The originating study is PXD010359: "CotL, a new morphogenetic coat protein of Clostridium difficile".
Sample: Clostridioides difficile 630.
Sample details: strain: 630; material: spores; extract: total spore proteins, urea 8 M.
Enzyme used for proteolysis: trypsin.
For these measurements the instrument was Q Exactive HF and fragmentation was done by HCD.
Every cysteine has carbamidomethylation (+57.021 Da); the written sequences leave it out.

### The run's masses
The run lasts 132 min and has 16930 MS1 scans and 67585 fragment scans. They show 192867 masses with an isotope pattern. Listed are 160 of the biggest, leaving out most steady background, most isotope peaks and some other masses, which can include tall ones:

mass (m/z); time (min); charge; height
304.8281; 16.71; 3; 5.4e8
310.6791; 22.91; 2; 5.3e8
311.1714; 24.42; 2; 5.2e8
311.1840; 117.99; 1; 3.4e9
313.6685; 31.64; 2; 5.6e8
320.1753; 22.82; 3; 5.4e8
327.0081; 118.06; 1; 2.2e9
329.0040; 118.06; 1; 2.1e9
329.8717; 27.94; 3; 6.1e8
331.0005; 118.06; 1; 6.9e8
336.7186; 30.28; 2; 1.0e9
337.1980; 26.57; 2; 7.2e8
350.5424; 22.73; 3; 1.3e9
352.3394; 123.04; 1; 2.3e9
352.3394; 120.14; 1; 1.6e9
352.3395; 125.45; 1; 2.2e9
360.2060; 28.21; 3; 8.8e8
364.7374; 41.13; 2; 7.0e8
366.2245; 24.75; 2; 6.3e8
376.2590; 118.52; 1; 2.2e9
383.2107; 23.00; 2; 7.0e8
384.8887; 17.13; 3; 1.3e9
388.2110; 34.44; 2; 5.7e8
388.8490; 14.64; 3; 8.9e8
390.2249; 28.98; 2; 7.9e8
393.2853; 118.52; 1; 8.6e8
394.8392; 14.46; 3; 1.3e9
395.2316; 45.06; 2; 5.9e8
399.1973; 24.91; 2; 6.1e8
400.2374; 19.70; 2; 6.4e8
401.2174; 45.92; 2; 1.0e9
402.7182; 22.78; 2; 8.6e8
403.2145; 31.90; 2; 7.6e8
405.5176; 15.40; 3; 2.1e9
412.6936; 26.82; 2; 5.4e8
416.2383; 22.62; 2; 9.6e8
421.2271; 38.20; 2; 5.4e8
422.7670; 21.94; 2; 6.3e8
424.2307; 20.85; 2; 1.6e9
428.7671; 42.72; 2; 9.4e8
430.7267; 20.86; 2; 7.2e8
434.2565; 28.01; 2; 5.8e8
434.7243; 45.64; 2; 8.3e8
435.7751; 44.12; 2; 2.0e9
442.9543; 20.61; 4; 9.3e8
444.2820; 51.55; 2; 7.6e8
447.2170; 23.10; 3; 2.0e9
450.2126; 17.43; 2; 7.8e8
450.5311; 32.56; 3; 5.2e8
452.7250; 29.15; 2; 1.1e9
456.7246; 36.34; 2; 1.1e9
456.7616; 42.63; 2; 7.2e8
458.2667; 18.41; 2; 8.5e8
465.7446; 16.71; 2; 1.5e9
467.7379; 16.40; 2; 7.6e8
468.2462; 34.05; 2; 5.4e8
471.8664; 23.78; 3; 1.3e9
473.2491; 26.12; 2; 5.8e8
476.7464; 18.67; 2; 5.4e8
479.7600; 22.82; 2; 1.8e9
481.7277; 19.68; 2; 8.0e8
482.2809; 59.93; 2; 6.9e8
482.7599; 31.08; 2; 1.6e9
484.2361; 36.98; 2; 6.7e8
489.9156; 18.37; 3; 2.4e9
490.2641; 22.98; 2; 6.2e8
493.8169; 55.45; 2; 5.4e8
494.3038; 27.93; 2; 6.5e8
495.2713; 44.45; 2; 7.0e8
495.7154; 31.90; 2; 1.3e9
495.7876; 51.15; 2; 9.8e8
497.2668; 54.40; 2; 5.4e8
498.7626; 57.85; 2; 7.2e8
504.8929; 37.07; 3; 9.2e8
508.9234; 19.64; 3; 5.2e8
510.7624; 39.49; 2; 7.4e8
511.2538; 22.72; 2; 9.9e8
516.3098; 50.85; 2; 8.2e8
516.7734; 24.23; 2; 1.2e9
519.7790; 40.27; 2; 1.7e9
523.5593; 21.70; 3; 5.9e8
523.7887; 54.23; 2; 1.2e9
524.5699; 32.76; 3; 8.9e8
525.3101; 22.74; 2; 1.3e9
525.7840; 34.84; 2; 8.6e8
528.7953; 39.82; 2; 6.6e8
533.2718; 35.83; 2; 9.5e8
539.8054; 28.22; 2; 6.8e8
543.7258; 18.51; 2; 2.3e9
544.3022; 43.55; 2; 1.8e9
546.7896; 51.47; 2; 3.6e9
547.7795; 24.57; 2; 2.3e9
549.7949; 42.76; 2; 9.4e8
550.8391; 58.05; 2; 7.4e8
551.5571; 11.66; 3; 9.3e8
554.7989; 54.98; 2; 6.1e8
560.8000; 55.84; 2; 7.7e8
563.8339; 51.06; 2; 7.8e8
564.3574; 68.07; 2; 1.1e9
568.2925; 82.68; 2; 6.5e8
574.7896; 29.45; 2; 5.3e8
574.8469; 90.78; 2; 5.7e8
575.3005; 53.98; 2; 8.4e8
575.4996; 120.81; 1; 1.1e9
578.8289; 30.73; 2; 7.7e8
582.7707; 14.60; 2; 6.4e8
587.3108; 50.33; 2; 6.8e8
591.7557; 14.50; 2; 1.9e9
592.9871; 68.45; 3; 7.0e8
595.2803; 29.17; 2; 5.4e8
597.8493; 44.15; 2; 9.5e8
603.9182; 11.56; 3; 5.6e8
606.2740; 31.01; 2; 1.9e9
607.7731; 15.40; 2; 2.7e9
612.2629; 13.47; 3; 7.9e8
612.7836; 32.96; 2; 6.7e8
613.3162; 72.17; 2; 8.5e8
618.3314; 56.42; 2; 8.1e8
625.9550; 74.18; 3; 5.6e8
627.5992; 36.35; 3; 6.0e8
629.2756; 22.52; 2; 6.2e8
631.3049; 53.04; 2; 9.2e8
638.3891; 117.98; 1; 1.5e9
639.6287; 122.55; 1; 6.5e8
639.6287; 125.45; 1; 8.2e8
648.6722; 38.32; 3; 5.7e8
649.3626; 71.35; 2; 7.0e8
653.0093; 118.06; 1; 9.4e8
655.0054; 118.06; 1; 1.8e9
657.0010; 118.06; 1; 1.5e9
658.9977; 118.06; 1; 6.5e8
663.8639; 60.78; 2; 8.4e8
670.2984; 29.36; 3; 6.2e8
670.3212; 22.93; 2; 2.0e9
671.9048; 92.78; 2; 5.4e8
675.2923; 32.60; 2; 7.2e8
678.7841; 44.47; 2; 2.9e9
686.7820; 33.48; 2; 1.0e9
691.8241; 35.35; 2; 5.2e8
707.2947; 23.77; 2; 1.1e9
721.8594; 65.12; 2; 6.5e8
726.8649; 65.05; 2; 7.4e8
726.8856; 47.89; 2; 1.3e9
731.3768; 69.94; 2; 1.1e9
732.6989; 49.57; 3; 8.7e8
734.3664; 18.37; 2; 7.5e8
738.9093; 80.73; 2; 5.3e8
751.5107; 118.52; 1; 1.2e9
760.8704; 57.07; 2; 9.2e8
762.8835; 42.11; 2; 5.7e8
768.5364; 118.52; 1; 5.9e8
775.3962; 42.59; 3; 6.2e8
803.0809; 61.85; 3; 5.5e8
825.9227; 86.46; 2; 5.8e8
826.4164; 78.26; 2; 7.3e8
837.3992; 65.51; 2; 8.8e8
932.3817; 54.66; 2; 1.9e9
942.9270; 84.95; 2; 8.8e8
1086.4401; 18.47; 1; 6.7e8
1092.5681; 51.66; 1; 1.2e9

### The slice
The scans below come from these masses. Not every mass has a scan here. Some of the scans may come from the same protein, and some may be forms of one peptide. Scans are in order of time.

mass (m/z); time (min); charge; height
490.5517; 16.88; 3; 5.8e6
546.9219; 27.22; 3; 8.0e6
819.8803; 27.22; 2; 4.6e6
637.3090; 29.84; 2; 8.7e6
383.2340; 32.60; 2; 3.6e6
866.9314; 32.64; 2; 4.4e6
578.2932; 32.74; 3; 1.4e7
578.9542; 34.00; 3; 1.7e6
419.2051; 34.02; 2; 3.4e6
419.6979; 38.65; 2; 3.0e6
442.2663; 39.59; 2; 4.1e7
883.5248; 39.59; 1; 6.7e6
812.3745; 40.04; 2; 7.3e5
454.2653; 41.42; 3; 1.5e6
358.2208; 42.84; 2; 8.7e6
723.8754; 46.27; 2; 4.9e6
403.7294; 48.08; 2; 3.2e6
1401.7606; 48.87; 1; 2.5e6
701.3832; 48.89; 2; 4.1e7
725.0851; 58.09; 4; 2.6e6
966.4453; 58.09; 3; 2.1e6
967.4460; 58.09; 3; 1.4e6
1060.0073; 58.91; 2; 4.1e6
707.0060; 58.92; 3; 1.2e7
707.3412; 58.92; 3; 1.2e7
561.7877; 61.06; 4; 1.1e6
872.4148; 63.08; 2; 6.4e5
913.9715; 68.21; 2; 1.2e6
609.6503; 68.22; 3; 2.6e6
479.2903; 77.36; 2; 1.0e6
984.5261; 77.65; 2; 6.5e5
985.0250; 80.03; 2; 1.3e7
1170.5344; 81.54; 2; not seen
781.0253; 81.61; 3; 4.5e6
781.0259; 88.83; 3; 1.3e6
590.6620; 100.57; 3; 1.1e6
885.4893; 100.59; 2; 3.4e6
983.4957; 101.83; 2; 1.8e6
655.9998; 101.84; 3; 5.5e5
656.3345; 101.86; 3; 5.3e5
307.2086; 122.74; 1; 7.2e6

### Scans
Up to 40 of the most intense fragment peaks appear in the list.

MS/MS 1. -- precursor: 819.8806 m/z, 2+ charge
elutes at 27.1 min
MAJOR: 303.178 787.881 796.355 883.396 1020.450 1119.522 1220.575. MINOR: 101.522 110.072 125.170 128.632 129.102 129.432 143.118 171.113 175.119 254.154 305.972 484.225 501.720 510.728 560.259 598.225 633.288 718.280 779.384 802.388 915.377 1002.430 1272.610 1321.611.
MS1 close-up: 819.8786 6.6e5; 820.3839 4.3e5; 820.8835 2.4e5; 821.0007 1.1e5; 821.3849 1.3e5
Assignments: y(1) +R = 175.119, y(2) +Q = 303.178, y(5) +TND = 633.288, y(6) +Y = 796.355, y(7) +S = 883.396, y(8) +H = 1020.450, y(8)²⁺ = 510.728, y(9) +V = 1119.522, y(9)²⁺ = 560.259, y(10) +T = 1220.575, y(11) +T = 1321.611, b(2) +GL = 171.113, y(8)-H2O = 1002.430, y(8)-H2O²⁺ = 501.720, a(2) = 143.118, parent-CH4SO²⁺ = 787.881, immonium H = 110.072
Peptide matches: {"GLM(+15.99)TTVHSYTNDQR": "99%"}
Source protein: Glyceraldehyde-3-phosphate dehydrogenase (gapB, A0AAX3GVQ8)

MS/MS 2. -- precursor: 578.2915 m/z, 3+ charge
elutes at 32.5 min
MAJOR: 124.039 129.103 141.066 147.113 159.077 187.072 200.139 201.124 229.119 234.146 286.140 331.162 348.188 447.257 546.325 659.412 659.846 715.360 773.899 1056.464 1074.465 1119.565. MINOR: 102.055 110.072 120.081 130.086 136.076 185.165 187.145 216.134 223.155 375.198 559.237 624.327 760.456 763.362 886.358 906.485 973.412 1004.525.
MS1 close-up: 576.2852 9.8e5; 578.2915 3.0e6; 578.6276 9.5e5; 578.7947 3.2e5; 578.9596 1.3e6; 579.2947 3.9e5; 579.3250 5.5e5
Assignments: y(1) +K = 147.113, y(2) +S = 234.146, y(3) +N = 348.188, y(4) +V = 447.257, y(5) +V = 546.325, y(6) +L = 659.412, y(7) +T = 760.456, y(9) +ED = 1004.525, y(11)²⁺ +KD = 624.327, y(12)²⁺ +A = 659.846, y(14)²⁺ +VE = 773.899, b(2) +GE = 187.072, b(3) +V = 286.140, b(9) = 973.412, b(10) +T = 1074.465, y(1)-H2O = 129.103, y(1)-NH3 = 130.086, y(2)-H2O = 216.134, y(3)-NH3 = 331.162, y(13)-H2O²⁺ = 715.360, a(2) = 159.077, internal AK = 200.139, internal EV-CO = 201.124, internal EV = 229.119, immonium E = 102.055
Peptide matches: {"GEVEAKDEDTLVVNSK": "99%"}
Source protein: Glyceraldehyde-3-phosphate dehydrogenase (gapB, A0AAX3GVQ8)

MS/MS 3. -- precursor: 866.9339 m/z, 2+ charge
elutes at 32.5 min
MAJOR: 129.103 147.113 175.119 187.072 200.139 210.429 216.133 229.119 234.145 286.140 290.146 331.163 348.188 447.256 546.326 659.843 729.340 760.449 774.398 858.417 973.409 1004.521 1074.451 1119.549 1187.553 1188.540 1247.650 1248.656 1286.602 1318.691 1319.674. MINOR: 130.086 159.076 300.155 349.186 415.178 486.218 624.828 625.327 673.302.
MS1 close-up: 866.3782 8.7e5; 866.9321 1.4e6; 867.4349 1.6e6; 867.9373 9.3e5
The same neutral mass as scan 2, at another charge and at about the same time. Shared peaks include scan 2's y(1), y(2), y(3), y(4), y(5), y(7), y(9) and y(12)²⁺.
Assignments: y(1) +K = 147.113, y(2) +S = 234.145, y(3) +N = 348.188, y(4) +V = 447.256, y(5) +V = 546.326, y(7) +TL = 760.449, y(9) +ED = 1004.521, y(10) +D = 1119.549, y(11) +K = 1247.650, y(12) +A = 1318.691, y(12)²⁺ = 659.843, b(2) +GE = 187.072, b(3) +V = 286.140, b(4) +E = 415.178, b(5) +A = 486.218, b(7) +KD = 729.340, b(9) +ED = 973.409, b(10) +T = 1074.451, b(11) +L = 1187.553, b(12) +V = 1286.602, y(1)-H2O = 129.103, y(1)-NH3 = 130.086, y(2)-H2O = 216.133, y(3)-NH3 = 331.163, a(2) = 159.076, parent-NH3²⁺ = 858.417, internal AK = 200.139, internal EV = 229.119, internal VEA = 300.155, y(11) 13C = 1248.656
Peptide matches: {"GEVEAKDEDTLVVNSK": "99%"}
Source protein: Glyceraldehyde-3-phosphate dehydrogenase (gapB, A0AAX3GVQ8)

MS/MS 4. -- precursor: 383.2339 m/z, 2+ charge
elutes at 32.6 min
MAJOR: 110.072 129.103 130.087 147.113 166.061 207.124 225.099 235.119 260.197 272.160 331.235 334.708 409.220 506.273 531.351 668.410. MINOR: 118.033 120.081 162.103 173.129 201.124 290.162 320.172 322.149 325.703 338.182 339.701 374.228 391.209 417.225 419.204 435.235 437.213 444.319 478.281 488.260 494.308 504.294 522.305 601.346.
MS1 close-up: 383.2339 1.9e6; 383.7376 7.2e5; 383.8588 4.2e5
Assignments: y(1) +K = 147.113, y(2) +I = 260.197, b(4) = 409.220, b(5) +P = 506.273, y(1)-H2O = 129.103, y(1)-NH3 = 130.087, b(4)-H2O = 391.209, b(5)-H2O = 488.260, b(6)-H2O = 601.346, parent-H2O²⁺ = 374.228, internal SHL-H2O = 320.172, internal SHL = 338.182, internal SHLP = 435.235, immonium H = 110.072
Peptide matches: {"ASHLPIK": "40%"}
Source protein: ABC-type transport system, permease (CD630_19480, Q187Q8), if the peptide is right

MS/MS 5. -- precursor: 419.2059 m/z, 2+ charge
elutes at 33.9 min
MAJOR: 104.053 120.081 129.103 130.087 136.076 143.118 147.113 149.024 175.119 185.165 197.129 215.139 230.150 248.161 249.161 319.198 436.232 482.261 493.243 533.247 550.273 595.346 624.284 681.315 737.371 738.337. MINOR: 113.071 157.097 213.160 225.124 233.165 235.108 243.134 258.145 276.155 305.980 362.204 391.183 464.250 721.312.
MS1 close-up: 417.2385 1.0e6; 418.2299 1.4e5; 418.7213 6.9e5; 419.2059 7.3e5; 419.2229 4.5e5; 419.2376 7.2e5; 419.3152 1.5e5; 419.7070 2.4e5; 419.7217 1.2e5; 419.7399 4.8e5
Assignments: y(1) +R = 175.119, y(4) +GFG = 436.232, y(5) +N = 550.273, y(6) +M = 681.315, y(7) +G = 738.337, b(2) +VG = 157.097, y(5)-NH3 = 533.247, y(7)-NH3 = 721.312, a(2) = 129.103, immonium M = 104.053, immonium F = 120.081
Peptide matches: {"VGMNGFGR": "99%"}
Source protein: Glyceraldehyde-3-phosphate dehydrogenase (gapB, A0AAX3GVQ8)
Likely also present: VLMMNTK [z=2] - y(1) = 147.113, b(2) = 213.160, y(2) = 248.161, y(3) = 362.204, y(4) = 493.243, y(5) = 624.284, y(6) = 737.371

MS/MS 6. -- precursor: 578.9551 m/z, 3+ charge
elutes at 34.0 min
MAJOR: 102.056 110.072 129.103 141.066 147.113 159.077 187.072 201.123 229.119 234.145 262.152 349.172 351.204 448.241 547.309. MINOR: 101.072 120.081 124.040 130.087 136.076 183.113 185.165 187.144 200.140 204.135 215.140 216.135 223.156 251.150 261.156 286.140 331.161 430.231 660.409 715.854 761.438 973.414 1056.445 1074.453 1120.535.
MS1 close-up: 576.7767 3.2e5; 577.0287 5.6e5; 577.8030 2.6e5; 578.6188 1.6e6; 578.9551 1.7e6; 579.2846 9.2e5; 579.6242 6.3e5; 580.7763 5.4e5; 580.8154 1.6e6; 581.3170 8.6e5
Assignments: y(1) +K = 147.113, y(2) +S = 234.145, y(3) +N(+0.98) = 349.172, y(4) +V = 448.241, y(5) +V = 547.309, y(7) +TL = 761.438, y(10) +DED = 1120.535, b(2) +GE = 187.072, b(3) +V = 286.140, b(9) = 973.414, b(10) +T = 1074.453, y(1)-H2O = 129.103, y(1)-NH3 = 130.087, y(2)-H2O = 216.135, y(3)-H2O = 331.161, y(4)-H2O = 430.231, y(13)-H2O²⁺ = 715.854, b(10)-H2O = 1056.445, a(2) = 159.077, internal TL-CO = 187.144, internal AK = 200.140, internal EV-CO = 201.123, internal TL = 215.140, internal EV = 229.119, immonium E = 102.056
Peptide matches: {"GEVEAKDEDTLVVN(+0.98)SK selected as M+1": "85%"}
Source protein: Glyceraldehyde-3-phosphate dehydrogenase (gapB, A0AAX3GVQ8)

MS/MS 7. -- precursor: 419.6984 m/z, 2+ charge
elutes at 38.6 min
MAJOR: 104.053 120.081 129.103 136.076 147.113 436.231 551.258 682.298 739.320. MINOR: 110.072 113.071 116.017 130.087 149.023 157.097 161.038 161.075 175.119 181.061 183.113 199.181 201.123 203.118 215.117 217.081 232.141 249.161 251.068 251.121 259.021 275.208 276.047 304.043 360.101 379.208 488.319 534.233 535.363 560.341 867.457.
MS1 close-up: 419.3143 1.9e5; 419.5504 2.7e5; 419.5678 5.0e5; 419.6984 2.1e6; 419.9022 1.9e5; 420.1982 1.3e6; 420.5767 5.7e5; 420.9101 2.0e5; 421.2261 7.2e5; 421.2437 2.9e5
Against scan 5, the neutral mass is about 0.99 Da heavier. Recurring here: that scan's b(2), y(1) and y(4). Moved by the same mass: scan 5's y(5) to 551.258, y(6) to 682.298, y(7) to 739.320.
Assignments: y(1) +R = 175.119, y(2) +G = 232.141, y(3) +F = 379.208, y(4) +G = 436.231, y(5) +N(+0.98) = 551.258, y(6) +M = 682.298, y(7) +G = 739.320, b(2) +VG = 157.097, y(2)-NH3 = 215.117, y(5)-NH3 = 534.233, a(2) = 129.103, immonium M = 104.053, immonium F = 120.081
Peptide matches: {"VGMN(+0.98)GFGR": "99%"}
Source protein: Glyceraldehyde-3-phosphate dehydrogenase (gapB, A0AAX3GVQ8)

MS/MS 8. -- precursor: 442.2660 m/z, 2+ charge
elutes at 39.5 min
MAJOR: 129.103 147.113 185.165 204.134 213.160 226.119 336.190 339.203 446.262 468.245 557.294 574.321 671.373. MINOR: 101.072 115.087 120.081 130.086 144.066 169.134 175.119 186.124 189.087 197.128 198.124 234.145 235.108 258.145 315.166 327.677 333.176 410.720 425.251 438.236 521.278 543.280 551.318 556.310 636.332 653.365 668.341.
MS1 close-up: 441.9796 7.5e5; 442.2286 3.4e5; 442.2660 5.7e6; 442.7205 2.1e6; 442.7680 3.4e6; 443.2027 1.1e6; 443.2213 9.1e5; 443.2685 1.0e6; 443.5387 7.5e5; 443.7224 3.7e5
Assignments: y(1) +K = 147.113, y(2) +G = 204.134, y(3) +E = 333.176, y(4) +L = 446.262, y(5) +Q = 574.321, y(6) +P = 671.373, y(6)²⁺ = 336.190, b(2) +VL = 213.160, y(1)-H2O = 129.103, y(1)-NH3 = 130.086, y(2)-H2O = 186.124, y(3)-H2O = 315.166, y(5)-H2O = 556.310, y(5)-NH3 = 557.294, y(6)-H2O = 653.365, y(6)-NH3²⁺ = 327.677, a(2) = 185.165, internal PQ-CO = 198.124, internal PQ = 226.119, internal LPQ = 339.203, internal PQLE = 468.245, immonium Q = 101.072
Peptide matches: {"VLPQLEGK": "99%"}
Source protein: Glyceraldehyde-3-phosphate dehydrogenase (gapB, A0AAX3GVQ8)

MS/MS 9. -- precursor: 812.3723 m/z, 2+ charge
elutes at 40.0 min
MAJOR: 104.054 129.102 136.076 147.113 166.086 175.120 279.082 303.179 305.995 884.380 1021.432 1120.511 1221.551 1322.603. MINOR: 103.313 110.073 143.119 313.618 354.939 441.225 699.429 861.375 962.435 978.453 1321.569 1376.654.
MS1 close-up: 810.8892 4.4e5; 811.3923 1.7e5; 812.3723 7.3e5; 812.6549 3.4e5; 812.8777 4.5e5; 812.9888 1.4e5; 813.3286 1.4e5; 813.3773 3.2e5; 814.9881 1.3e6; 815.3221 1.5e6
Assignments: y(1) +R = 175.120, y(2) +Q = 303.179, y(7) = 884.380, y(8) +H = 1021.432, y(9) +V = 1120.511, y(10) +T = 1221.551, y(11) +T = 1322.603, b(12) = 1321.569, a(2) = 143.119, immonium M = 104.054, immonium H = 110.073, immonium Y = 136.076
Peptide matches: {"GLMTTVHSYTN(+0.98)DQR": "85%"}
Source protein: Glyceraldehyde-3-phosphate dehydrogenase (gapB, A0AAX3GVQ8)

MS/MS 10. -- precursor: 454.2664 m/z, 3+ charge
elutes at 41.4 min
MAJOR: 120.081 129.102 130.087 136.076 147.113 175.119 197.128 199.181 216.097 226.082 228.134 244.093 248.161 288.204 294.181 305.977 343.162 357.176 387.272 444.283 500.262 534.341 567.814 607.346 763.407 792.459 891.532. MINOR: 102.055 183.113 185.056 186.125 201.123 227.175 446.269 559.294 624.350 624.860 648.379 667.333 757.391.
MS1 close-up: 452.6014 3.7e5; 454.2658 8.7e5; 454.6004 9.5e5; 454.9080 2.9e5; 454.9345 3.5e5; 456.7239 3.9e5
Assignments: y(1) +K = 147.113, y(2) +T = 248.161, y(4) +PV = 444.283, y(5) +Y = 607.346, y(7) +GK = 792.459, y(8) +V = 891.532, y(8)²⁺ = 446.269, y(10)²⁺ +NE = 567.814, y(11)²⁺ +L = 624.350, b(2) +LL = 227.175, y(1)-H2O = 129.102, y(1)-NH3 = 130.087, y(10)-NH3²⁺ = 559.294, a(2) = 199.181, internal VT-H2O = 183.113, internal GK = 186.125, internal PV = 197.128, internal VT = 201.123, internal NE-CO = 216.097, internal NE-H2O = 226.082, internal LN = 228.134, internal NE = 244.093, internal NEV = 343.162, internal LNE = 357.176, immonium E = 102.055, immonium Y = 136.076
Peptide matches: {"LLNEVGKYPVTK": "99%"}
Source protein: Transporter, Major Facilitator Superfamily (MFS) (CD630_22620, Q185D6)

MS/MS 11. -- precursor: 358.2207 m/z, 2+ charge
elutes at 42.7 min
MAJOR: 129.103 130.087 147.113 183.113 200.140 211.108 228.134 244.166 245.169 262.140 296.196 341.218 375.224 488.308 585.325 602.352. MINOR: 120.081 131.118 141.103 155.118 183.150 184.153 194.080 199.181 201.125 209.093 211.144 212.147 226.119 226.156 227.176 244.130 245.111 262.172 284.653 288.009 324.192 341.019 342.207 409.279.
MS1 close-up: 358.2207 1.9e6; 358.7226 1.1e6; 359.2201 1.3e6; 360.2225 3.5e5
Assignments: y(1) +K = 147.113, y(3) +VE = 375.224, y(4) +I = 488.308, y(6) +GG = 602.352, b(3) +LGG = 228.134, b(4) +I = 341.218, y(1)-H2O = 129.103, y(1)-NH3 = 130.087, y(6)-NH3 = 585.325, a(3) = 200.140
Peptide matches: {"LGGIVEK": "45%"}
Source protein: S-layer protein (slpA, Q2N3T5), if the peptide is right

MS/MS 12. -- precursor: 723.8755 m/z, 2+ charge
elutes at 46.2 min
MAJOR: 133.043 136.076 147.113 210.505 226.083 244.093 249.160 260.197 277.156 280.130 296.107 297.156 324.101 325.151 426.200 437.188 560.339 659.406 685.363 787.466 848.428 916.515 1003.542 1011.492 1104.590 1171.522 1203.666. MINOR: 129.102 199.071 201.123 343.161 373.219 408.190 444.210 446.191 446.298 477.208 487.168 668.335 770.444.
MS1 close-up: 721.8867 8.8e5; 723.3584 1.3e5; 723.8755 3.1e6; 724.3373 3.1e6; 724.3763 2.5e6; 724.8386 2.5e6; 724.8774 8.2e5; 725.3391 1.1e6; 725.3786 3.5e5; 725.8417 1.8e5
Assignments: y(1) +K = 147.113, y(2) +L = 260.197, y(4) +SV = 446.298, y(5) +N = 560.339, y(6) +V = 659.406, y(7) +Q = 787.466, y(8) +E = 916.515, y(9) +S = 1003.542, y(10) +T = 1104.590, y(11) +V = 1203.666, b(2) +EN = 244.093, b(3) +V = 343.161, b(4) +T = 444.210, y(1)-H2O = 129.102, y(7)-NH3 = 770.444, b(2)-H2O = 226.083, b(3)-H2O = 325.151, b(4)-H2O = 426.200, internal VT = 201.123, internal TSEQ = 446.191
Peptide matches: {"ENVTSEQVNSVLK": "99%"}
Source protein: Glyceraldehyde-3-phosphate dehydrogenase (gapB, A0AAX3GVQ8)
Likely also present: LYCYYPNTPTR [z=2] - b(2) = 277.156, y(3) = 373.219, b(3) = 437.188, y(6) = 685.363, y(7) = 848.428, y(8) = 1011.492, y(9) = 1171.522

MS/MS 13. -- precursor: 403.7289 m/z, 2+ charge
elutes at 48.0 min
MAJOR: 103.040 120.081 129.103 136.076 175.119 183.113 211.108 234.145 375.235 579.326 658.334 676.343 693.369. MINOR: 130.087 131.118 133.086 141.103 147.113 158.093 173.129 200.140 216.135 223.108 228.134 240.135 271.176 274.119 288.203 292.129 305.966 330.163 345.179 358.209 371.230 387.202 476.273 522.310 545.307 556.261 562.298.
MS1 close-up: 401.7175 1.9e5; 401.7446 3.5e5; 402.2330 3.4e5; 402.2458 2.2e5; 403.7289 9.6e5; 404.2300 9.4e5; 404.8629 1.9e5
Assignments: y(1) +R = 175.119, y(2) +L = 288.203, y(3) +S = 375.235, y(5) +GF = 579.326, y(6) +N = 693.369, b(2) +LN = 228.134, y(1)-NH3 = 158.093, y(2)-NH3 = 271.176, y(3)-NH3 = 358.209, y(5)-NH3 = 562.298, y(6)-NH3 = 676.343, b(2)-NH3 = 211.108, a(2) = 200.140, internal GFS-H2O = 274.119, internal GFS = 292.129, immonium F = 120.081
Peptide matches: {"LNGFSLR": "99%"}
Source protein: Glyceraldehyde-3-phosphate dehydrogenase (gapB, A0AAX3GVQ8)

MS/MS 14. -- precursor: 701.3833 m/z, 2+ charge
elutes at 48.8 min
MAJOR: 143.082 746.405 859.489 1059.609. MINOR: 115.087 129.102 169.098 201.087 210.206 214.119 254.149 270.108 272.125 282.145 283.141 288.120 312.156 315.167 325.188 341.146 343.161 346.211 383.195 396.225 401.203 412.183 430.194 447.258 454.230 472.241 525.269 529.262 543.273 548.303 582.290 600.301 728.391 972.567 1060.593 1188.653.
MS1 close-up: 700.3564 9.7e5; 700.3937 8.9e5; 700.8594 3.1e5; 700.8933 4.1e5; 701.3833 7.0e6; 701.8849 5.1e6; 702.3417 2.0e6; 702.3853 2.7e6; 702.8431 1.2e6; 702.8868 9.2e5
Assignments: y(4) = 346.211, y(5) +T = 447.258, y(6) +T = 548.303, y(8) +PT = 746.405, y(9) +I = 859.489, y(10) +I = 972.567, y(11) +S = 1059.609, y(12) +E = 1188.653, b(2) +AA = 143.082, b(3) +A = 214.119, b(4) +E = 343.161, b(5) +S = 430.194, b(6) +I = 543.273, y(1)-H2O = 129.102, y(8)-H2O = 728.391, b(5)-H2O = 412.183, b(6)-H2O = 525.269, a(2) = 115.087, a(4) = 315.167, internal AE = 201.087, internal AES-H2O = 270.108, internal AAE = 272.125, internal AES = 288.120, internal AESI = 401.203, internal PTTTGA = 529.262
Peptide matches: {"AAAESIIPTTTGAAK": "99%"}
Source protein: Glyceraldehyde-3-phosphate dehydrogenase (gapB, A0AAX3GVQ8)

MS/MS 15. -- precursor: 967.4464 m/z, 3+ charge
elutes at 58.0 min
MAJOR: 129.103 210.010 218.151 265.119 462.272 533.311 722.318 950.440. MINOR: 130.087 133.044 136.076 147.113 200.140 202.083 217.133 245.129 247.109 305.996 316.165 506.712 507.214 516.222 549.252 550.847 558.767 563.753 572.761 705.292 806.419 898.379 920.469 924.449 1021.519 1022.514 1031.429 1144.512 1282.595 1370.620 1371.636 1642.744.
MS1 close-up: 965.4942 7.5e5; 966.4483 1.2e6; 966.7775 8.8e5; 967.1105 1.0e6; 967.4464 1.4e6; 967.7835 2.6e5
Assignments: y(1) +K = 147.113, y(2) +A = 218.151, y(4) +PF = 462.272, y(5) +A = 533.311, y(7) +CL = 806.419, y(8) +N = 920.469, y(9) +T = 1021.519, y(11) +CT = 1282.595, y(1)-H2O = 129.103, y(1)-NH3 = 130.087, y(2)-H2O = 200.140, b(7)-H2O = 898.379, b(8)-H2O²⁺ = 506.712, a(2) = 265.119, internal SN = 202.083, internal PF-CO = 217.133, internal PF = 245.129, internal APF = 316.165, immonium C(cam) = 133.044, immonium Y = 136.076, b(8)-H2O²⁺ 13C = 507.214, y(9) 13C = 1022.514
Peptide matches: {"EYDNEKHNIISNASCTTNCLAPFAK selected as M+3": "65%", "EYDNEKHN(+0.98)IISNASCTTNCLAPFAK selected as M+2": "10%", "EYDN(+0.98)EKHNIISNASCTTNCLAPFAK selected as M+2": "5%", "EYDNEKHNIISN(+0.98)ASCTTNCLAPFAK selected as M+2": "5%"}
Source protein: Glyceraldehyde-3-phosphate dehydrogenase (gapB, A0AAX3GVQ8)

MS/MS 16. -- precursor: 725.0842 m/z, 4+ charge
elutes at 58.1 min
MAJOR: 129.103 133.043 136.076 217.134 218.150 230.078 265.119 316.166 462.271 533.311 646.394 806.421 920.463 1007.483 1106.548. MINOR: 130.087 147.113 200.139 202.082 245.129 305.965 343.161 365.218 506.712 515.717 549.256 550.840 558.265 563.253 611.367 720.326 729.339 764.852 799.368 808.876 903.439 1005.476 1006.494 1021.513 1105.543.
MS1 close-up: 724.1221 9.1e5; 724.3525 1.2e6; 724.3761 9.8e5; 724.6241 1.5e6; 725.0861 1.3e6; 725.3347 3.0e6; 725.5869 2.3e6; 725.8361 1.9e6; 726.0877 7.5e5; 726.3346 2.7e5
Assignments: y(1) +K = 147.113, y(2) +A = 218.150, y(3) +F = 365.218, y(4) +P = 462.271, y(5) +A = 533.311, y(6) +L = 646.394, y(7) +C = 806.421, y(8) +N = 920.463, y(9) +T = 1021.513, b(8)²⁺ = 515.717, b(12)²⁺ = 729.339, b(13)²⁺ +A = 764.852, y(1)-H2O = 129.103, y(1)-NH3 = 130.087, y(2)-H2O = 200.139, y(8)-NH3 = 903.439, y(10)-NH3 = 1105.543, b(8)-H2O²⁺ = 506.712, b(9)-H2O²⁺ = 563.253, b(12)-H2O²⁺ = 720.326, b(14)-H2O²⁺ = 799.368, a(2) = 265.119, internal SN = 202.082, internal PF-CO = 217.134, internal DN = 230.078, internal PF = 245.129, internal APF = 316.166, immonium C(cam) = 133.043, immonium Y = 136.076
Peptide matches: {"EYDNEKHNIISNASCTTNCLAPFAK": "99%"}
Source protein: Glyceraldehyde-3-phosphate dehydrogenase (gapB, A0AAX3GVQ8)

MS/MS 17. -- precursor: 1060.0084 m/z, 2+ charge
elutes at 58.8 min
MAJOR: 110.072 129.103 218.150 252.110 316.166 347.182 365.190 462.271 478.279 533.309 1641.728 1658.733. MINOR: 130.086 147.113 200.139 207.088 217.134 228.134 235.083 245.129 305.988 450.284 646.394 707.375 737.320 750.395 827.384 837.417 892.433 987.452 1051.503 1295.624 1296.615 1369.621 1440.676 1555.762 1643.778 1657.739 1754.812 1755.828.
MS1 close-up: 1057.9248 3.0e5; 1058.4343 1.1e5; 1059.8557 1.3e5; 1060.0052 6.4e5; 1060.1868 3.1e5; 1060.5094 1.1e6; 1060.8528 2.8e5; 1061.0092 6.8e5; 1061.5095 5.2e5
Compared with scan 16, the neutral mass is about 778.31 Da lighter. Shared peaks include that scan's y(1), y(2), y(4), y(5) and y(6).
Assignments: y(1) +K = 147.113, y(2) +A = 218.150, y(4) +PF = 462.271, y(5) +A = 533.309, y(6) +L = 646.394, y(12) = 1369.621, y(13) +A = 1440.676, y(15) +SN = 1641.728, b(2) +HN = 252.110, b(3) +I = 365.190, b(4) +I = 478.279, b(7) +SNA = 750.395, b(8) +S = 837.417, b(13)²⁺ = 737.320, b(15) +LA = 1657.739, b(16) +P = 1754.812, y(1)-H2O = 129.103, y(1)-NH3 = 130.086, y(2)-H2O = 200.139, b(2)-NH3 = 235.083, b(3)-H2O = 347.182, a(4) = 450.284, parent-NH3²⁺ = 1051.503, internal PF-CO = 217.134, internal NI = 228.134, internal PF = 245.129, internal APF = 316.166, immonium H = 110.072
Peptide matches: {"HNIISNASCTTNCLAPFAK": "99%"}
Source protein: Glyceraldehyde-3-phosphate dehydrogenase (gapB, A0AAX3GVQ8)

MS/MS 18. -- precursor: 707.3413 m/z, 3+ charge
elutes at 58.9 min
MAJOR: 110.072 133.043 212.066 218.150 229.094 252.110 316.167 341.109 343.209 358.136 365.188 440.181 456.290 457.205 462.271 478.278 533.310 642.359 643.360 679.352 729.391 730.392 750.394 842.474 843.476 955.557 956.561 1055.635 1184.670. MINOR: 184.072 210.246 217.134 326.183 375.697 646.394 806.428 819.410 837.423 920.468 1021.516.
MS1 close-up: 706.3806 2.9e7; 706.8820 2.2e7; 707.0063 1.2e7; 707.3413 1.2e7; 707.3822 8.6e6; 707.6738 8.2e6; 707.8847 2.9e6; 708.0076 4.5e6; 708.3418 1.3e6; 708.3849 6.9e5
Assignments: y(2) +AK = 218.150, y(4) +PF = 462.271, y(5) +A = 533.310, y(6) +L = 646.394, y(7) +C = 806.428, y(8) +N = 920.468, y(9) +T = 1021.516, b(2) +HN = 252.110, b(4) +II = 478.278, b(6) +SN = 679.352, b(7) +A = 750.394, b(7)²⁺ = 375.697, b(8) +S = 837.423, b(8)-H2O = 819.410, internal APF = 316.167, immonium H = 110.072, immonium C(cam) = 133.043
Peptide matches: {"HNIISNASCTTNCLAPFAK selected as M+1": "99%"}
Source protein: Glyceraldehyde-3-phosphate dehydrogenase (gapB, A0AAX3GVQ8)

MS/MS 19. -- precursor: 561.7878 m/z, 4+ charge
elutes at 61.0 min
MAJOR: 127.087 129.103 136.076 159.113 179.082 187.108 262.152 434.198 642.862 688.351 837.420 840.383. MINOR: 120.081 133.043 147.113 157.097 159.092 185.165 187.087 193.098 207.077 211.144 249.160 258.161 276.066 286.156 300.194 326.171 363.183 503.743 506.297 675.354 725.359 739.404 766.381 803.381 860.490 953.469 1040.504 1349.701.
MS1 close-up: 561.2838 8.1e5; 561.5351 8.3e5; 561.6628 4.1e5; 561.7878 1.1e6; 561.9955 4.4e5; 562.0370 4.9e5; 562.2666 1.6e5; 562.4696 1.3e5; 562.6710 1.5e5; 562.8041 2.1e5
Assignments: y(2) +SR = 262.152, y(4) +GD = 434.198, y(6) +YK = 725.359, y(6)²⁺ = 363.183, y(7) +D = 840.383, y(8) +I = 953.469, y(9) +S = 1040.504, y(12) +PLV = 1349.701, y(12)²⁺ = 675.354, y(13)²⁺ +K = 739.404, b(2) +GV = 157.097, a(2) = 129.103, internal VS-CO = 159.113, internal VS = 187.108, internal PL = 211.144, internal CD = 276.066, internal LVS = 300.194, immonium C(cam) = 133.043, immonium Y = 136.076
Peptide matches: {"GVLGYCDKPLVSIDYKGDSR selected as M+2": "90%"}
Source protein: Glyceraldehyde-3-phosphate dehydrogenase (gapB, A0AAX3GVQ8)

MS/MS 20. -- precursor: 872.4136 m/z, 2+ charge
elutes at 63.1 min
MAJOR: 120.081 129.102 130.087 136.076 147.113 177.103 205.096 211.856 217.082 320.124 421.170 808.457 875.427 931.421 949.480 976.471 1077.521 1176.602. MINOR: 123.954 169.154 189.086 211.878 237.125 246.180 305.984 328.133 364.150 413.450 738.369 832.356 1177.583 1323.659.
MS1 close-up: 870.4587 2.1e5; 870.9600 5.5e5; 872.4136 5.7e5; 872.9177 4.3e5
Assignments: y(1) +K = 147.113, y(2) +V = 246.180, y(6) = 738.369, y(7) +H = 875.427, y(8) +T = 976.471, y(9) +T = 1077.521, y(10) +V = 1176.602, y(11) +F = 1323.659, b(2) +GF = 205.096, b(3) +D = 320.124, b(4) +T = 421.170, y(1)-H2O = 129.102, y(1)-NH3 = 130.087, a(2) = 177.103, internal DT-CO = 189.086, internal DT = 217.082, internal FDT = 364.150, immonium F = 120.081, immonium Y = 136.076
Peptide matches: {"GFDTFVTTHYEEAVK": "99%"}
Source protein: Putative glutamine amidotransferase domain-containing protein (CD630_03040, Q18D46)

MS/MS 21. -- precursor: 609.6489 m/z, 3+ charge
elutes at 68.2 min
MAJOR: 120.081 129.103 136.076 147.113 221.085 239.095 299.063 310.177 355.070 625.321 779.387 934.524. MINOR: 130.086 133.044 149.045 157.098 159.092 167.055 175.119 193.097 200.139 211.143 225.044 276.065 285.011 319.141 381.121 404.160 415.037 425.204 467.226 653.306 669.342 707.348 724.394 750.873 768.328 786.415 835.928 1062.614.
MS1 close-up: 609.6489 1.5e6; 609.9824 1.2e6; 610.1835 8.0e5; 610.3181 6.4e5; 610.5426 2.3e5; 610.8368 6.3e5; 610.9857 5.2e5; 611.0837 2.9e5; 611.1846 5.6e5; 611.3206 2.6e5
Assignments: y(1) +K = 147.113, y(2) +Y = 310.177, y(3) +D = 425.204, y(5) +SI = 625.321, y(6) +V = 724.394, y(8) +PL = 934.524, y(9) +K = 1062.614, y(11)²⁺ +CD = 669.342, y(12)²⁺ +Y = 750.873, y(13)²⁺ +G = 779.387, y(14)²⁺ +L = 835.928, b(2) +GV = 157.098, y(1)-NH3 = 130.086, a(2) = 129.103, internal PL = 211.143, internal CD = 276.065, internal GYC = 381.121, internal CDK = 404.160, immonium C(cam) = 133.044, immonium Y = 136.076
Peptide matches: {"GVLGYCDKPLVSIDYK": "99%"}
Source protein: Glyceraldehyde-3-phosphate dehydrogenase (gapB, A0AAX3GVQ8)

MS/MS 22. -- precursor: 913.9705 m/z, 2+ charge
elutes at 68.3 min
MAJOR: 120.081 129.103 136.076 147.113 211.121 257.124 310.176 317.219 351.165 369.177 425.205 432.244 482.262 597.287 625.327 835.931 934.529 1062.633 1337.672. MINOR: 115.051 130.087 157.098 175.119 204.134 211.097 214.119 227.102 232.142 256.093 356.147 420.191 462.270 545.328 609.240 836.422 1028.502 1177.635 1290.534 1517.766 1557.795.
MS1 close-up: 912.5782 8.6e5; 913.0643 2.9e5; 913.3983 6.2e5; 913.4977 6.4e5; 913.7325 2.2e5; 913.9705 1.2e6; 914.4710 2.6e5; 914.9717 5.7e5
The same neutral mass as scan 21, at another charge and at about the same time. The peaks in common include scan 21's b(2), y(1), y(2), y(3), y(5), y(8), y(9) and y(14)²⁺.
Assignments: y(1) +K = 147.113, y(2) +Y = 310.176, y(3) +D = 425.205, y(5) +SI = 625.327, y(8) +PLV = 934.529, y(9) +K = 1062.633, y(10) +D = 1177.635, y(11) +C = 1337.672, y(14)²⁺ +LGY = 835.931, b(2) +GV = 157.098, b(14) = 1517.766, y(1)-NH3 = 130.087, a(2) = 129.103, immonium Y = 136.076
Peptide matches: {"GVLGYCDKPLVSIDYK": "99%"}
Source protein: Glyceraldehyde-3-phosphate dehydrogenase (gapB, A0AAX3GVQ8)

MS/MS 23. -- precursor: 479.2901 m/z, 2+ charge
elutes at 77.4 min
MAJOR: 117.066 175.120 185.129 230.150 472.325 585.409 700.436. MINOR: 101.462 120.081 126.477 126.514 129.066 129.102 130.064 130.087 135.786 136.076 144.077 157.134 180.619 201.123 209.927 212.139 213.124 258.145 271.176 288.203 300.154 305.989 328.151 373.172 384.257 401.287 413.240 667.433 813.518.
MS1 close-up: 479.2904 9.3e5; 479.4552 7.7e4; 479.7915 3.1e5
Assignments: none made
Peptide matches: no confident match

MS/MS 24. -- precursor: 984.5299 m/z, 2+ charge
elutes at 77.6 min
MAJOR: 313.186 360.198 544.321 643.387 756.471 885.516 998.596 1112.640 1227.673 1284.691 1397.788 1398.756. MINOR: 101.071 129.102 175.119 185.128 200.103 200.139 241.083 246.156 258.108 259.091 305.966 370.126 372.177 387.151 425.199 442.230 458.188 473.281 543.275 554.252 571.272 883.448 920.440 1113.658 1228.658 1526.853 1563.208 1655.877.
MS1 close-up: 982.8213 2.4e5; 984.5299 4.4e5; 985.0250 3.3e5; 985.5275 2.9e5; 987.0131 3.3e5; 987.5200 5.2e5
Assignments: y(1) +R = 175.119, y(2) +A = 246.156, y(3) +N = 360.198, y(4) +I = 473.281, y(5) +A = 544.321, y(6) +V = 643.387, y(7) +I = 756.471, y(8) +E = 885.516, y(9) +I = 998.596, y(10) +N = 1112.640, y(11) +D = 1227.673, y(12) +G = 1284.691, y(13) +L = 1397.788, y(15) +EE = 1655.877, b(2) +IA = 185.128, b(3) +Q = 313.186, b(4) +E = 442.230, b(5) +E = 571.272, y(16)-H2O²⁺ = 883.448, b(4)-NH3 = 425.199, b(5)-NH3 = 554.252, a(5) = 543.275, internal AQ = 200.103, internal EE-H2O = 241.083, internal QE = 258.108, internal EE = 259.091, internal EEL = 372.177, internal QEE = 387.151, internal AQEE = 458.188, immonium Q = 101.071
Peptide matches: {"IAQEELGDNIEIVAINAR": "90%"}
Source protein: Glyceraldehyde-3-phosphate dehydrogenase (gapB, A0AAX3GVQ8)

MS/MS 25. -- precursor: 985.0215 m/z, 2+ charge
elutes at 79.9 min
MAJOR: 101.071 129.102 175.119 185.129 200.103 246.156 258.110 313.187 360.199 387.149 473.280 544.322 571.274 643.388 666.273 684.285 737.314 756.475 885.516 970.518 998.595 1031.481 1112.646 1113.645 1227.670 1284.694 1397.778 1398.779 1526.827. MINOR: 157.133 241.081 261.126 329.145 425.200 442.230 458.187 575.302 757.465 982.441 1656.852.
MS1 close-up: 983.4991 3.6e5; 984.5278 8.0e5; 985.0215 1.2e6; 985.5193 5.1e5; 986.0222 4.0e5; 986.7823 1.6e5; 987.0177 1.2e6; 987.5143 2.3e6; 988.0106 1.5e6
Assignments: y(1) +R = 175.119, y(2) +A = 246.156, y(3) +N = 360.199, y(4) +I = 473.280, y(5) +A = 544.322, y(6) +V = 643.388, y(7) +I = 756.475, y(8) +E = 885.516, y(9) +I = 998.595, y(10) +N = 1112.646, y(11) +D = 1227.670, y(12) +G = 1284.694, y(13) +L = 1397.778, y(14) +E = 1526.827, b(2) +IA = 185.129, b(3) +Q = 313.187, b(4) +E = 442.230, b(5) +E = 571.274, b(4)-NH3 = 425.200, a(2) = 157.133, internal AQ = 200.103, internal QE = 258.110, internal AQE = 329.145, internal QEE = 387.149, internal AQEE = 458.187, immonium Q = 101.071, y(10) 13C = 1113.645, y(13) 13C = 1398.779
Peptide matches: {"IAQEELGDNIEIVAINAR selected as M+1": "99%"}
Source protein: Glyceraldehyde-3-phosphate dehydrogenase (gapB, A0AAX3GVQ8)

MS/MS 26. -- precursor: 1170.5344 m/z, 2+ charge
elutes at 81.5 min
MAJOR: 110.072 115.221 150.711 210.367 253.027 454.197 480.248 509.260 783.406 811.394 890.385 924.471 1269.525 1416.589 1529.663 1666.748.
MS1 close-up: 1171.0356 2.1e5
Assignments: y(4) = 480.248, y(7) +SCY = 890.385, y(10) +TYD = 1269.525, y(11) +F = 1416.589, y(12) +L = 1529.663, y(13) +H = 1666.748, b(8) = 811.394, b(9) +L = 924.471, immonium H = 110.072
Peptide matches: {"ATTESLAHLFTYDSCYGTFR": "90%"}
Source protein: Glyceraldehyde-3-phosphate dehydrogenase (gapB, A0AAX3GVQ8)

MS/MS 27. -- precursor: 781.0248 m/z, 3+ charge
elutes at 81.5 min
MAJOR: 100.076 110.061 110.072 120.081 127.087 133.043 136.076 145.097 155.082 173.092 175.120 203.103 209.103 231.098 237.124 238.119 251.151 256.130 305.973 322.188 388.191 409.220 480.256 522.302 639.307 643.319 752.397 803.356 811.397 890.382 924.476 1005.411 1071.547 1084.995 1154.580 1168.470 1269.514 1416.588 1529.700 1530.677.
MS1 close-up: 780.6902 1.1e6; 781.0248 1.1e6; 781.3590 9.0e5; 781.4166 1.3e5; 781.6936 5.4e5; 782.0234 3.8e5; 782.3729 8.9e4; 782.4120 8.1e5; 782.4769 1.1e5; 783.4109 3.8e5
Assignments: y(1) +R = 175.120, y(2) +F = 322.188, y(4) +GT = 480.256, y(5) +Y = 643.319, y(6) +C = 803.356, y(7) +S = 890.382, y(8) +D = 1005.411, y(9) +Y = 1168.470, y(10) +T = 1269.514, y(11) +F = 1416.588, b(2) +AT = 173.092, b(8) = 811.397, b(9) +L = 924.476, b(10) +F = 1071.547, b(2)-H2O = 155.082, b(3)-H2O = 256.130, b(11)-H2O = 1154.580, a(2) = 145.097, internal TT = 203.103, internal AH = 209.103, internal TE = 231.098, internal HL = 251.151, internal SLAH = 409.220, immonium H = 110.072, immonium F = 120.081, immonium C(cam) = 133.043, immonium Y = 136.076
Peptide matches: {"ATTESLAHLFTYDSCYGTFR selected as M+1": "99%"}
Source protein: Glyceraldehyde-3-phosphate dehydrogenase (gapB, A0AAX3GVQ8)

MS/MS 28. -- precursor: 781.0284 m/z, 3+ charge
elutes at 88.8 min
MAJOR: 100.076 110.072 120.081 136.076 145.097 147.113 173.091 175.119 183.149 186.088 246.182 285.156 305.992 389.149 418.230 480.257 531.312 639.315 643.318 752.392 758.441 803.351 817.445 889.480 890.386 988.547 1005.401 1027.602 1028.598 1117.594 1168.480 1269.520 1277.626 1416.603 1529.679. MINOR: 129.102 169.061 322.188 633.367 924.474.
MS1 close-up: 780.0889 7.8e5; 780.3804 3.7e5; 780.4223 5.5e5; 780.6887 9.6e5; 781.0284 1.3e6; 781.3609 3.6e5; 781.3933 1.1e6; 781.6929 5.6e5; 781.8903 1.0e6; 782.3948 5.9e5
Assignments: y(1) +R = 175.119, y(2) +F = 322.188, y(4) +GT = 480.257, y(5) +Y = 643.318, y(6) +C = 803.351, y(7) +S = 890.386, y(8) +D = 1005.401, y(9) +Y = 1168.480, y(10) +T = 1269.520, y(11) +F = 1416.603, y(12) +L = 1529.679, b(2) +AT = 173.091, b(9) = 924.474, a(2) = 145.097, immonium H = 110.072, immonium F = 120.081, immonium Y = 136.076
Peptide matches: {"ATTESLAHLFTYDSCYGTFR selected as M+1": "99%"}
Source protein: Glyceraldehyde-3-phosphate dehydrogenase (gapB, A0AAX3GVQ8)

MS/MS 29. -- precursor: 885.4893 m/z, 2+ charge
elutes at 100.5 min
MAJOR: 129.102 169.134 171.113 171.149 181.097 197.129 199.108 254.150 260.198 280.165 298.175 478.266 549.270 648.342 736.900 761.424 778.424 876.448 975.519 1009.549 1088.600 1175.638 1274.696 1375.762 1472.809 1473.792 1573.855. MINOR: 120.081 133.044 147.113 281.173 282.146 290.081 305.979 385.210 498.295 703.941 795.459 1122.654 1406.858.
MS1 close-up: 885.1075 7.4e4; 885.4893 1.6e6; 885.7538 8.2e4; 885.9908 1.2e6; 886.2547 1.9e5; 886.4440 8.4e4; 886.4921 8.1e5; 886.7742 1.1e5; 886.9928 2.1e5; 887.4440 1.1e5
Assignments: y(1) +K = 147.113, y(2) +L = 260.198, y(4) +CE = 549.270, y(5) +V = 648.342, y(6) +L = 761.424, y(7) +D = 876.448, y(8) +V = 975.519, y(9) +L = 1088.600, y(10) +S = 1175.638, y(11) +V = 1274.696, y(12) +T = 1375.762, y(13) +P = 1472.809, y(13)²⁺ = 736.900, y(14) +T = 1573.855, b(2) +VP = 197.129, b(3) +T = 298.175, b(8) = 795.459, b(10) +VD = 1009.549, b(11) +L = 1122.654, y(1)-H2O = 129.102, y(14)-H2O²⁺ = 778.424, b(3)-H2O = 280.165, b(5)-H2O = 478.266, a(2) = 169.134, internal PT-CO = 171.113, internal PT-H2O = 181.097, internal PT = 199.108, internal CE = 290.081, internal PTVS = 385.210, internal PTVSL = 498.295, immonium C(cam) = 133.044
Peptide matches: {"VPTPTVSLVDLVCELK": "99%"}
Source protein: Glyceraldehyde-3-phosphate dehydrogenase (gapB, A0AAX3GVQ8)

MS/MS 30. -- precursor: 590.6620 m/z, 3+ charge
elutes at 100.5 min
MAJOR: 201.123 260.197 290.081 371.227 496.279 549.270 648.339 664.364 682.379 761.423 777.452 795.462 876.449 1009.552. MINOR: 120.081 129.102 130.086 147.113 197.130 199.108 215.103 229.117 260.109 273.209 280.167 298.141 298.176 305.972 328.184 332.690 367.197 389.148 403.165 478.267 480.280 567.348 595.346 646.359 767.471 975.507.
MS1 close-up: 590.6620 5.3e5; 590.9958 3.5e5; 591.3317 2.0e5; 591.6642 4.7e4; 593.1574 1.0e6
Same neutral mass as scan 29, at another charge and at about the same time. The peaks in common include that scan's b(8), b(10), y(1), y(2), y(4), y(5), y(6) and y(7).
Assignments: y(1) +K = 147.113, y(2) +L = 260.197, y(4) +CE = 549.270, y(5) +V = 648.339, y(6) +L = 761.423, y(7) +D = 876.449, b(2) +VP = 197.130, b(3) +T = 298.176, b(5) +PT = 496.279, b(6) +V = 595.346, b(7) +S = 682.379, b(8) +L = 795.462, b(10) +VD = 1009.552, y(1)-H2O = 129.102, y(1)-NH3 = 130.086, y(3)-H2O = 371.227, b(3)-H2O = 280.167, b(5)-H2O = 478.267, b(7)-H2O = 664.364, b(8)-H2O = 777.452, a(6) = 567.348, a(8) = 767.471, internal PT = 199.108, internal TV = 201.123, internal VD = 215.103, internal DL = 229.117, internal CE = 290.081, internal LVD = 328.184, internal VCE = 389.148, internal CEL = 403.165
Peptide matches: {"VPTPTVSLVDLVCELK": "90%", "PVTPTVSLVDLVCELK": "5%"}
Source protein: Glyceraldehyde-3-phosphate dehydrogenase (gapB, A0AAX3GVQ8)

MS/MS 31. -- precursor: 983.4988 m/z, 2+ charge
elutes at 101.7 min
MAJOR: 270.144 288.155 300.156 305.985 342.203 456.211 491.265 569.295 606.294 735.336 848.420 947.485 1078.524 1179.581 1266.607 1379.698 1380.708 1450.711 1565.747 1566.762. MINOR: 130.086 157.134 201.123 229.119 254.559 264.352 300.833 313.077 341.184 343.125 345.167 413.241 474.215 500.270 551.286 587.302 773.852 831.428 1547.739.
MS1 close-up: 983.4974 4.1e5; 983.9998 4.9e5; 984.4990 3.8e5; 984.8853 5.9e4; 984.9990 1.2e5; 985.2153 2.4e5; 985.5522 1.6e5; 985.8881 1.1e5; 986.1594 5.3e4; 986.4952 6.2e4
Assignments: y(4) = 491.265, y(5) +D = 606.294, y(6) +E = 735.336, y(7) +I = 848.420, y(8) +V = 947.485, y(9) +M = 1078.524, y(10) +T = 1179.581, y(11) +S = 1266.607, y(12) +L = 1379.698, y(13) +A = 1450.711, y(14) +D = 1565.747, b(3) +SSI = 288.155, b(6) +IDA = 587.302, y(1)-NH3 = 130.086, y(14)-H2O = 1547.739, b(3)-H2O = 270.144, b(6)-H2O = 569.295, internal SI = 201.123, internal ID = 229.119, internal IDA = 300.156, internal IID = 342.203, internal IIDA = 413.241, y(12) 13C = 1380.708, y(14) 13C = 1566.762
Peptide matches: {"SSIIDALSTMVIEDNMVK": "99%"}
Source protein: Glyceraldehyde-3-phosphate dehydrogenase (gapB, A0AAX3GVQ8)

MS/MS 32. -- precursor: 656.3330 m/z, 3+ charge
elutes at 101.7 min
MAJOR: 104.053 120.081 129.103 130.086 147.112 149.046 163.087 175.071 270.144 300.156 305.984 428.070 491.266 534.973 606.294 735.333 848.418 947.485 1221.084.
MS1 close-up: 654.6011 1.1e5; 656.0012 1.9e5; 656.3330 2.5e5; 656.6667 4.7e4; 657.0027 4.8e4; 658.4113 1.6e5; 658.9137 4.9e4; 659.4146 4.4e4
Assignments: y(1) +K = 147.112, y(4) +NMV = 491.266, y(5) +D = 606.294, y(6) +E = 735.333, y(7) +I = 848.418, y(8) +V = 947.485, b(2) +SS = 175.071, y(1)-H2O = 129.103, y(1)-NH3 = 130.086, b(3)-H2O = 270.144, internal IDA = 300.156, immonium M = 104.053
Peptide matches: {"SSIIDALSTMVIEDNMVK selected as M+1": "90%"}
Source protein: Glyceraldehyde-3-phosphate dehydrogenase (gapB, A0AAX3GVQ8)

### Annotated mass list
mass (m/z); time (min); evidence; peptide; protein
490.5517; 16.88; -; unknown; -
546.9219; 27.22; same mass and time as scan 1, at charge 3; GLM(+15.99)TTVHSYTNDQR; gapB
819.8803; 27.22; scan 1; GLM(+15.99)TTVHSYTNDQR; gapB
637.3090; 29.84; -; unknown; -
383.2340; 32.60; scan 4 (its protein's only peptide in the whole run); ASHLPIK (only a guess); ABC-type transport system, permease (Q187Q8), if the peptide is right (rests on one peptide)
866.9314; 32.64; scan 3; GEVEAKDEDTLVVNSK; gapB
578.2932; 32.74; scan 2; GEVEAKDEDTLVVNSK; gapB
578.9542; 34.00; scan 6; GEVEAKDEDTLVVN(+0.98)SK selected as M+1; gapB
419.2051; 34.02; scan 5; VGMNGFGR; gapB
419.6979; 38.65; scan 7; VGMN(+0.98)GFGR; gapB
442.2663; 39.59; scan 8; VLPQLEGK; gapB
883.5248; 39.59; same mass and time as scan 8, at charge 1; VLPQLEGK; gapB
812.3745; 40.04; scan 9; GLMTTVHSYTN(+0.98)DQR; gapB
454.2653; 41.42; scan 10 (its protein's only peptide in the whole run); LLNEVGKYPVTK; Transporter, Major Facilitator Superfamily (MFS) (Q185D6) (rests on one peptide)
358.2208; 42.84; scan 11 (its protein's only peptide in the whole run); LGGIVEK (only a guess); slpA, if the peptide is right (rests on one peptide)
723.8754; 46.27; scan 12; ENVTSEQVNSVLK; gapB
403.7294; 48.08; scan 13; LNGFSLR; gapB
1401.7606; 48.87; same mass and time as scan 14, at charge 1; AAAESIIPTTTGAAK; gapB
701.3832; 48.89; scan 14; AAAESIIPTTTGAAK; gapB
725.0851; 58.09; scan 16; EYDNEKHNIISNASCTTNCLAPFAK; gapB
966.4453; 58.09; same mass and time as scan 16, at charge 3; EYDNEKHNIISNASCTTNCLAPFAK; gapB
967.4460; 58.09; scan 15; EYDNEKHNIISNASCTTNCLAPFAK selected as M+3 (uncertain); gapB
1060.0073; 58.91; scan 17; HNIISNASCTTNCLAPFAK; gapB
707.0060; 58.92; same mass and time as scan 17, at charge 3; HNIISNASCTTNCLAPFAK; gapB
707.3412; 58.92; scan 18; HNIISNASCTTNCLAPFAK selected as M+1; gapB
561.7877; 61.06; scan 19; GVLGYCDKPLVSIDYKGDSR selected as M+2; gapB
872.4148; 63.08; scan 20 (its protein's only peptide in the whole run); GFDTFVTTHYEEAVK; Putative glutamine amidotransferase domain-containing protein (Q18D46) (rests on one peptide)
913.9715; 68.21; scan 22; GVLGYCDKPLVSIDYK; gapB
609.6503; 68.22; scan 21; GVLGYCDKPLVSIDYK; gapB
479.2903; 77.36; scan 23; unknown; -
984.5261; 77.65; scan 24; IAQEELGDNIEIVAINAR; gapB
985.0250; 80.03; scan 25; IAQEELGDNIEIVAINAR selected as M+1; gapB
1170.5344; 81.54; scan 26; ATTESLAHLFTYDSCYGTFR; gapB
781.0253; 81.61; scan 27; ATTESLAHLFTYDSCYGTFR selected as M+1; gapB
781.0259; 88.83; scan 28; ATTESLAHLFTYDSCYGTFR selected as M+1; gapB
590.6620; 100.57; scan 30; VPTPTVSLVDLVCELK; gapB
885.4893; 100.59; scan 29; VPTPTVSLVDLVCELK; gapB
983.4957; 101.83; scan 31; SSIIDALSTMVIEDNMVK; gapB
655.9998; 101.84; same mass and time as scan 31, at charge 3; SSIIDALSTMVIEDNMVK; gapB
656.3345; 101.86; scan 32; SSIIDALSTMVIEDNMVK selected as M+1; gapB
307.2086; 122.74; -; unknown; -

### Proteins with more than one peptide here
- Scans 1, 2, 3, 5, 6, 7, 8, 9, 12, 13, 14, 15, 16, 17, 18, 19, 21, 22, 24, 25, 26, 27, 28, 29, 30, 31 and 32: 15 peptides of Glyceraldehyde-3-phosphate dehydrogenase (gapB, A0AAX3GVQ8). These scans cover residues 5-12, 20-73, 141-165, 176-189, 203-217, 222-265 and 274-311 of its 338 residues.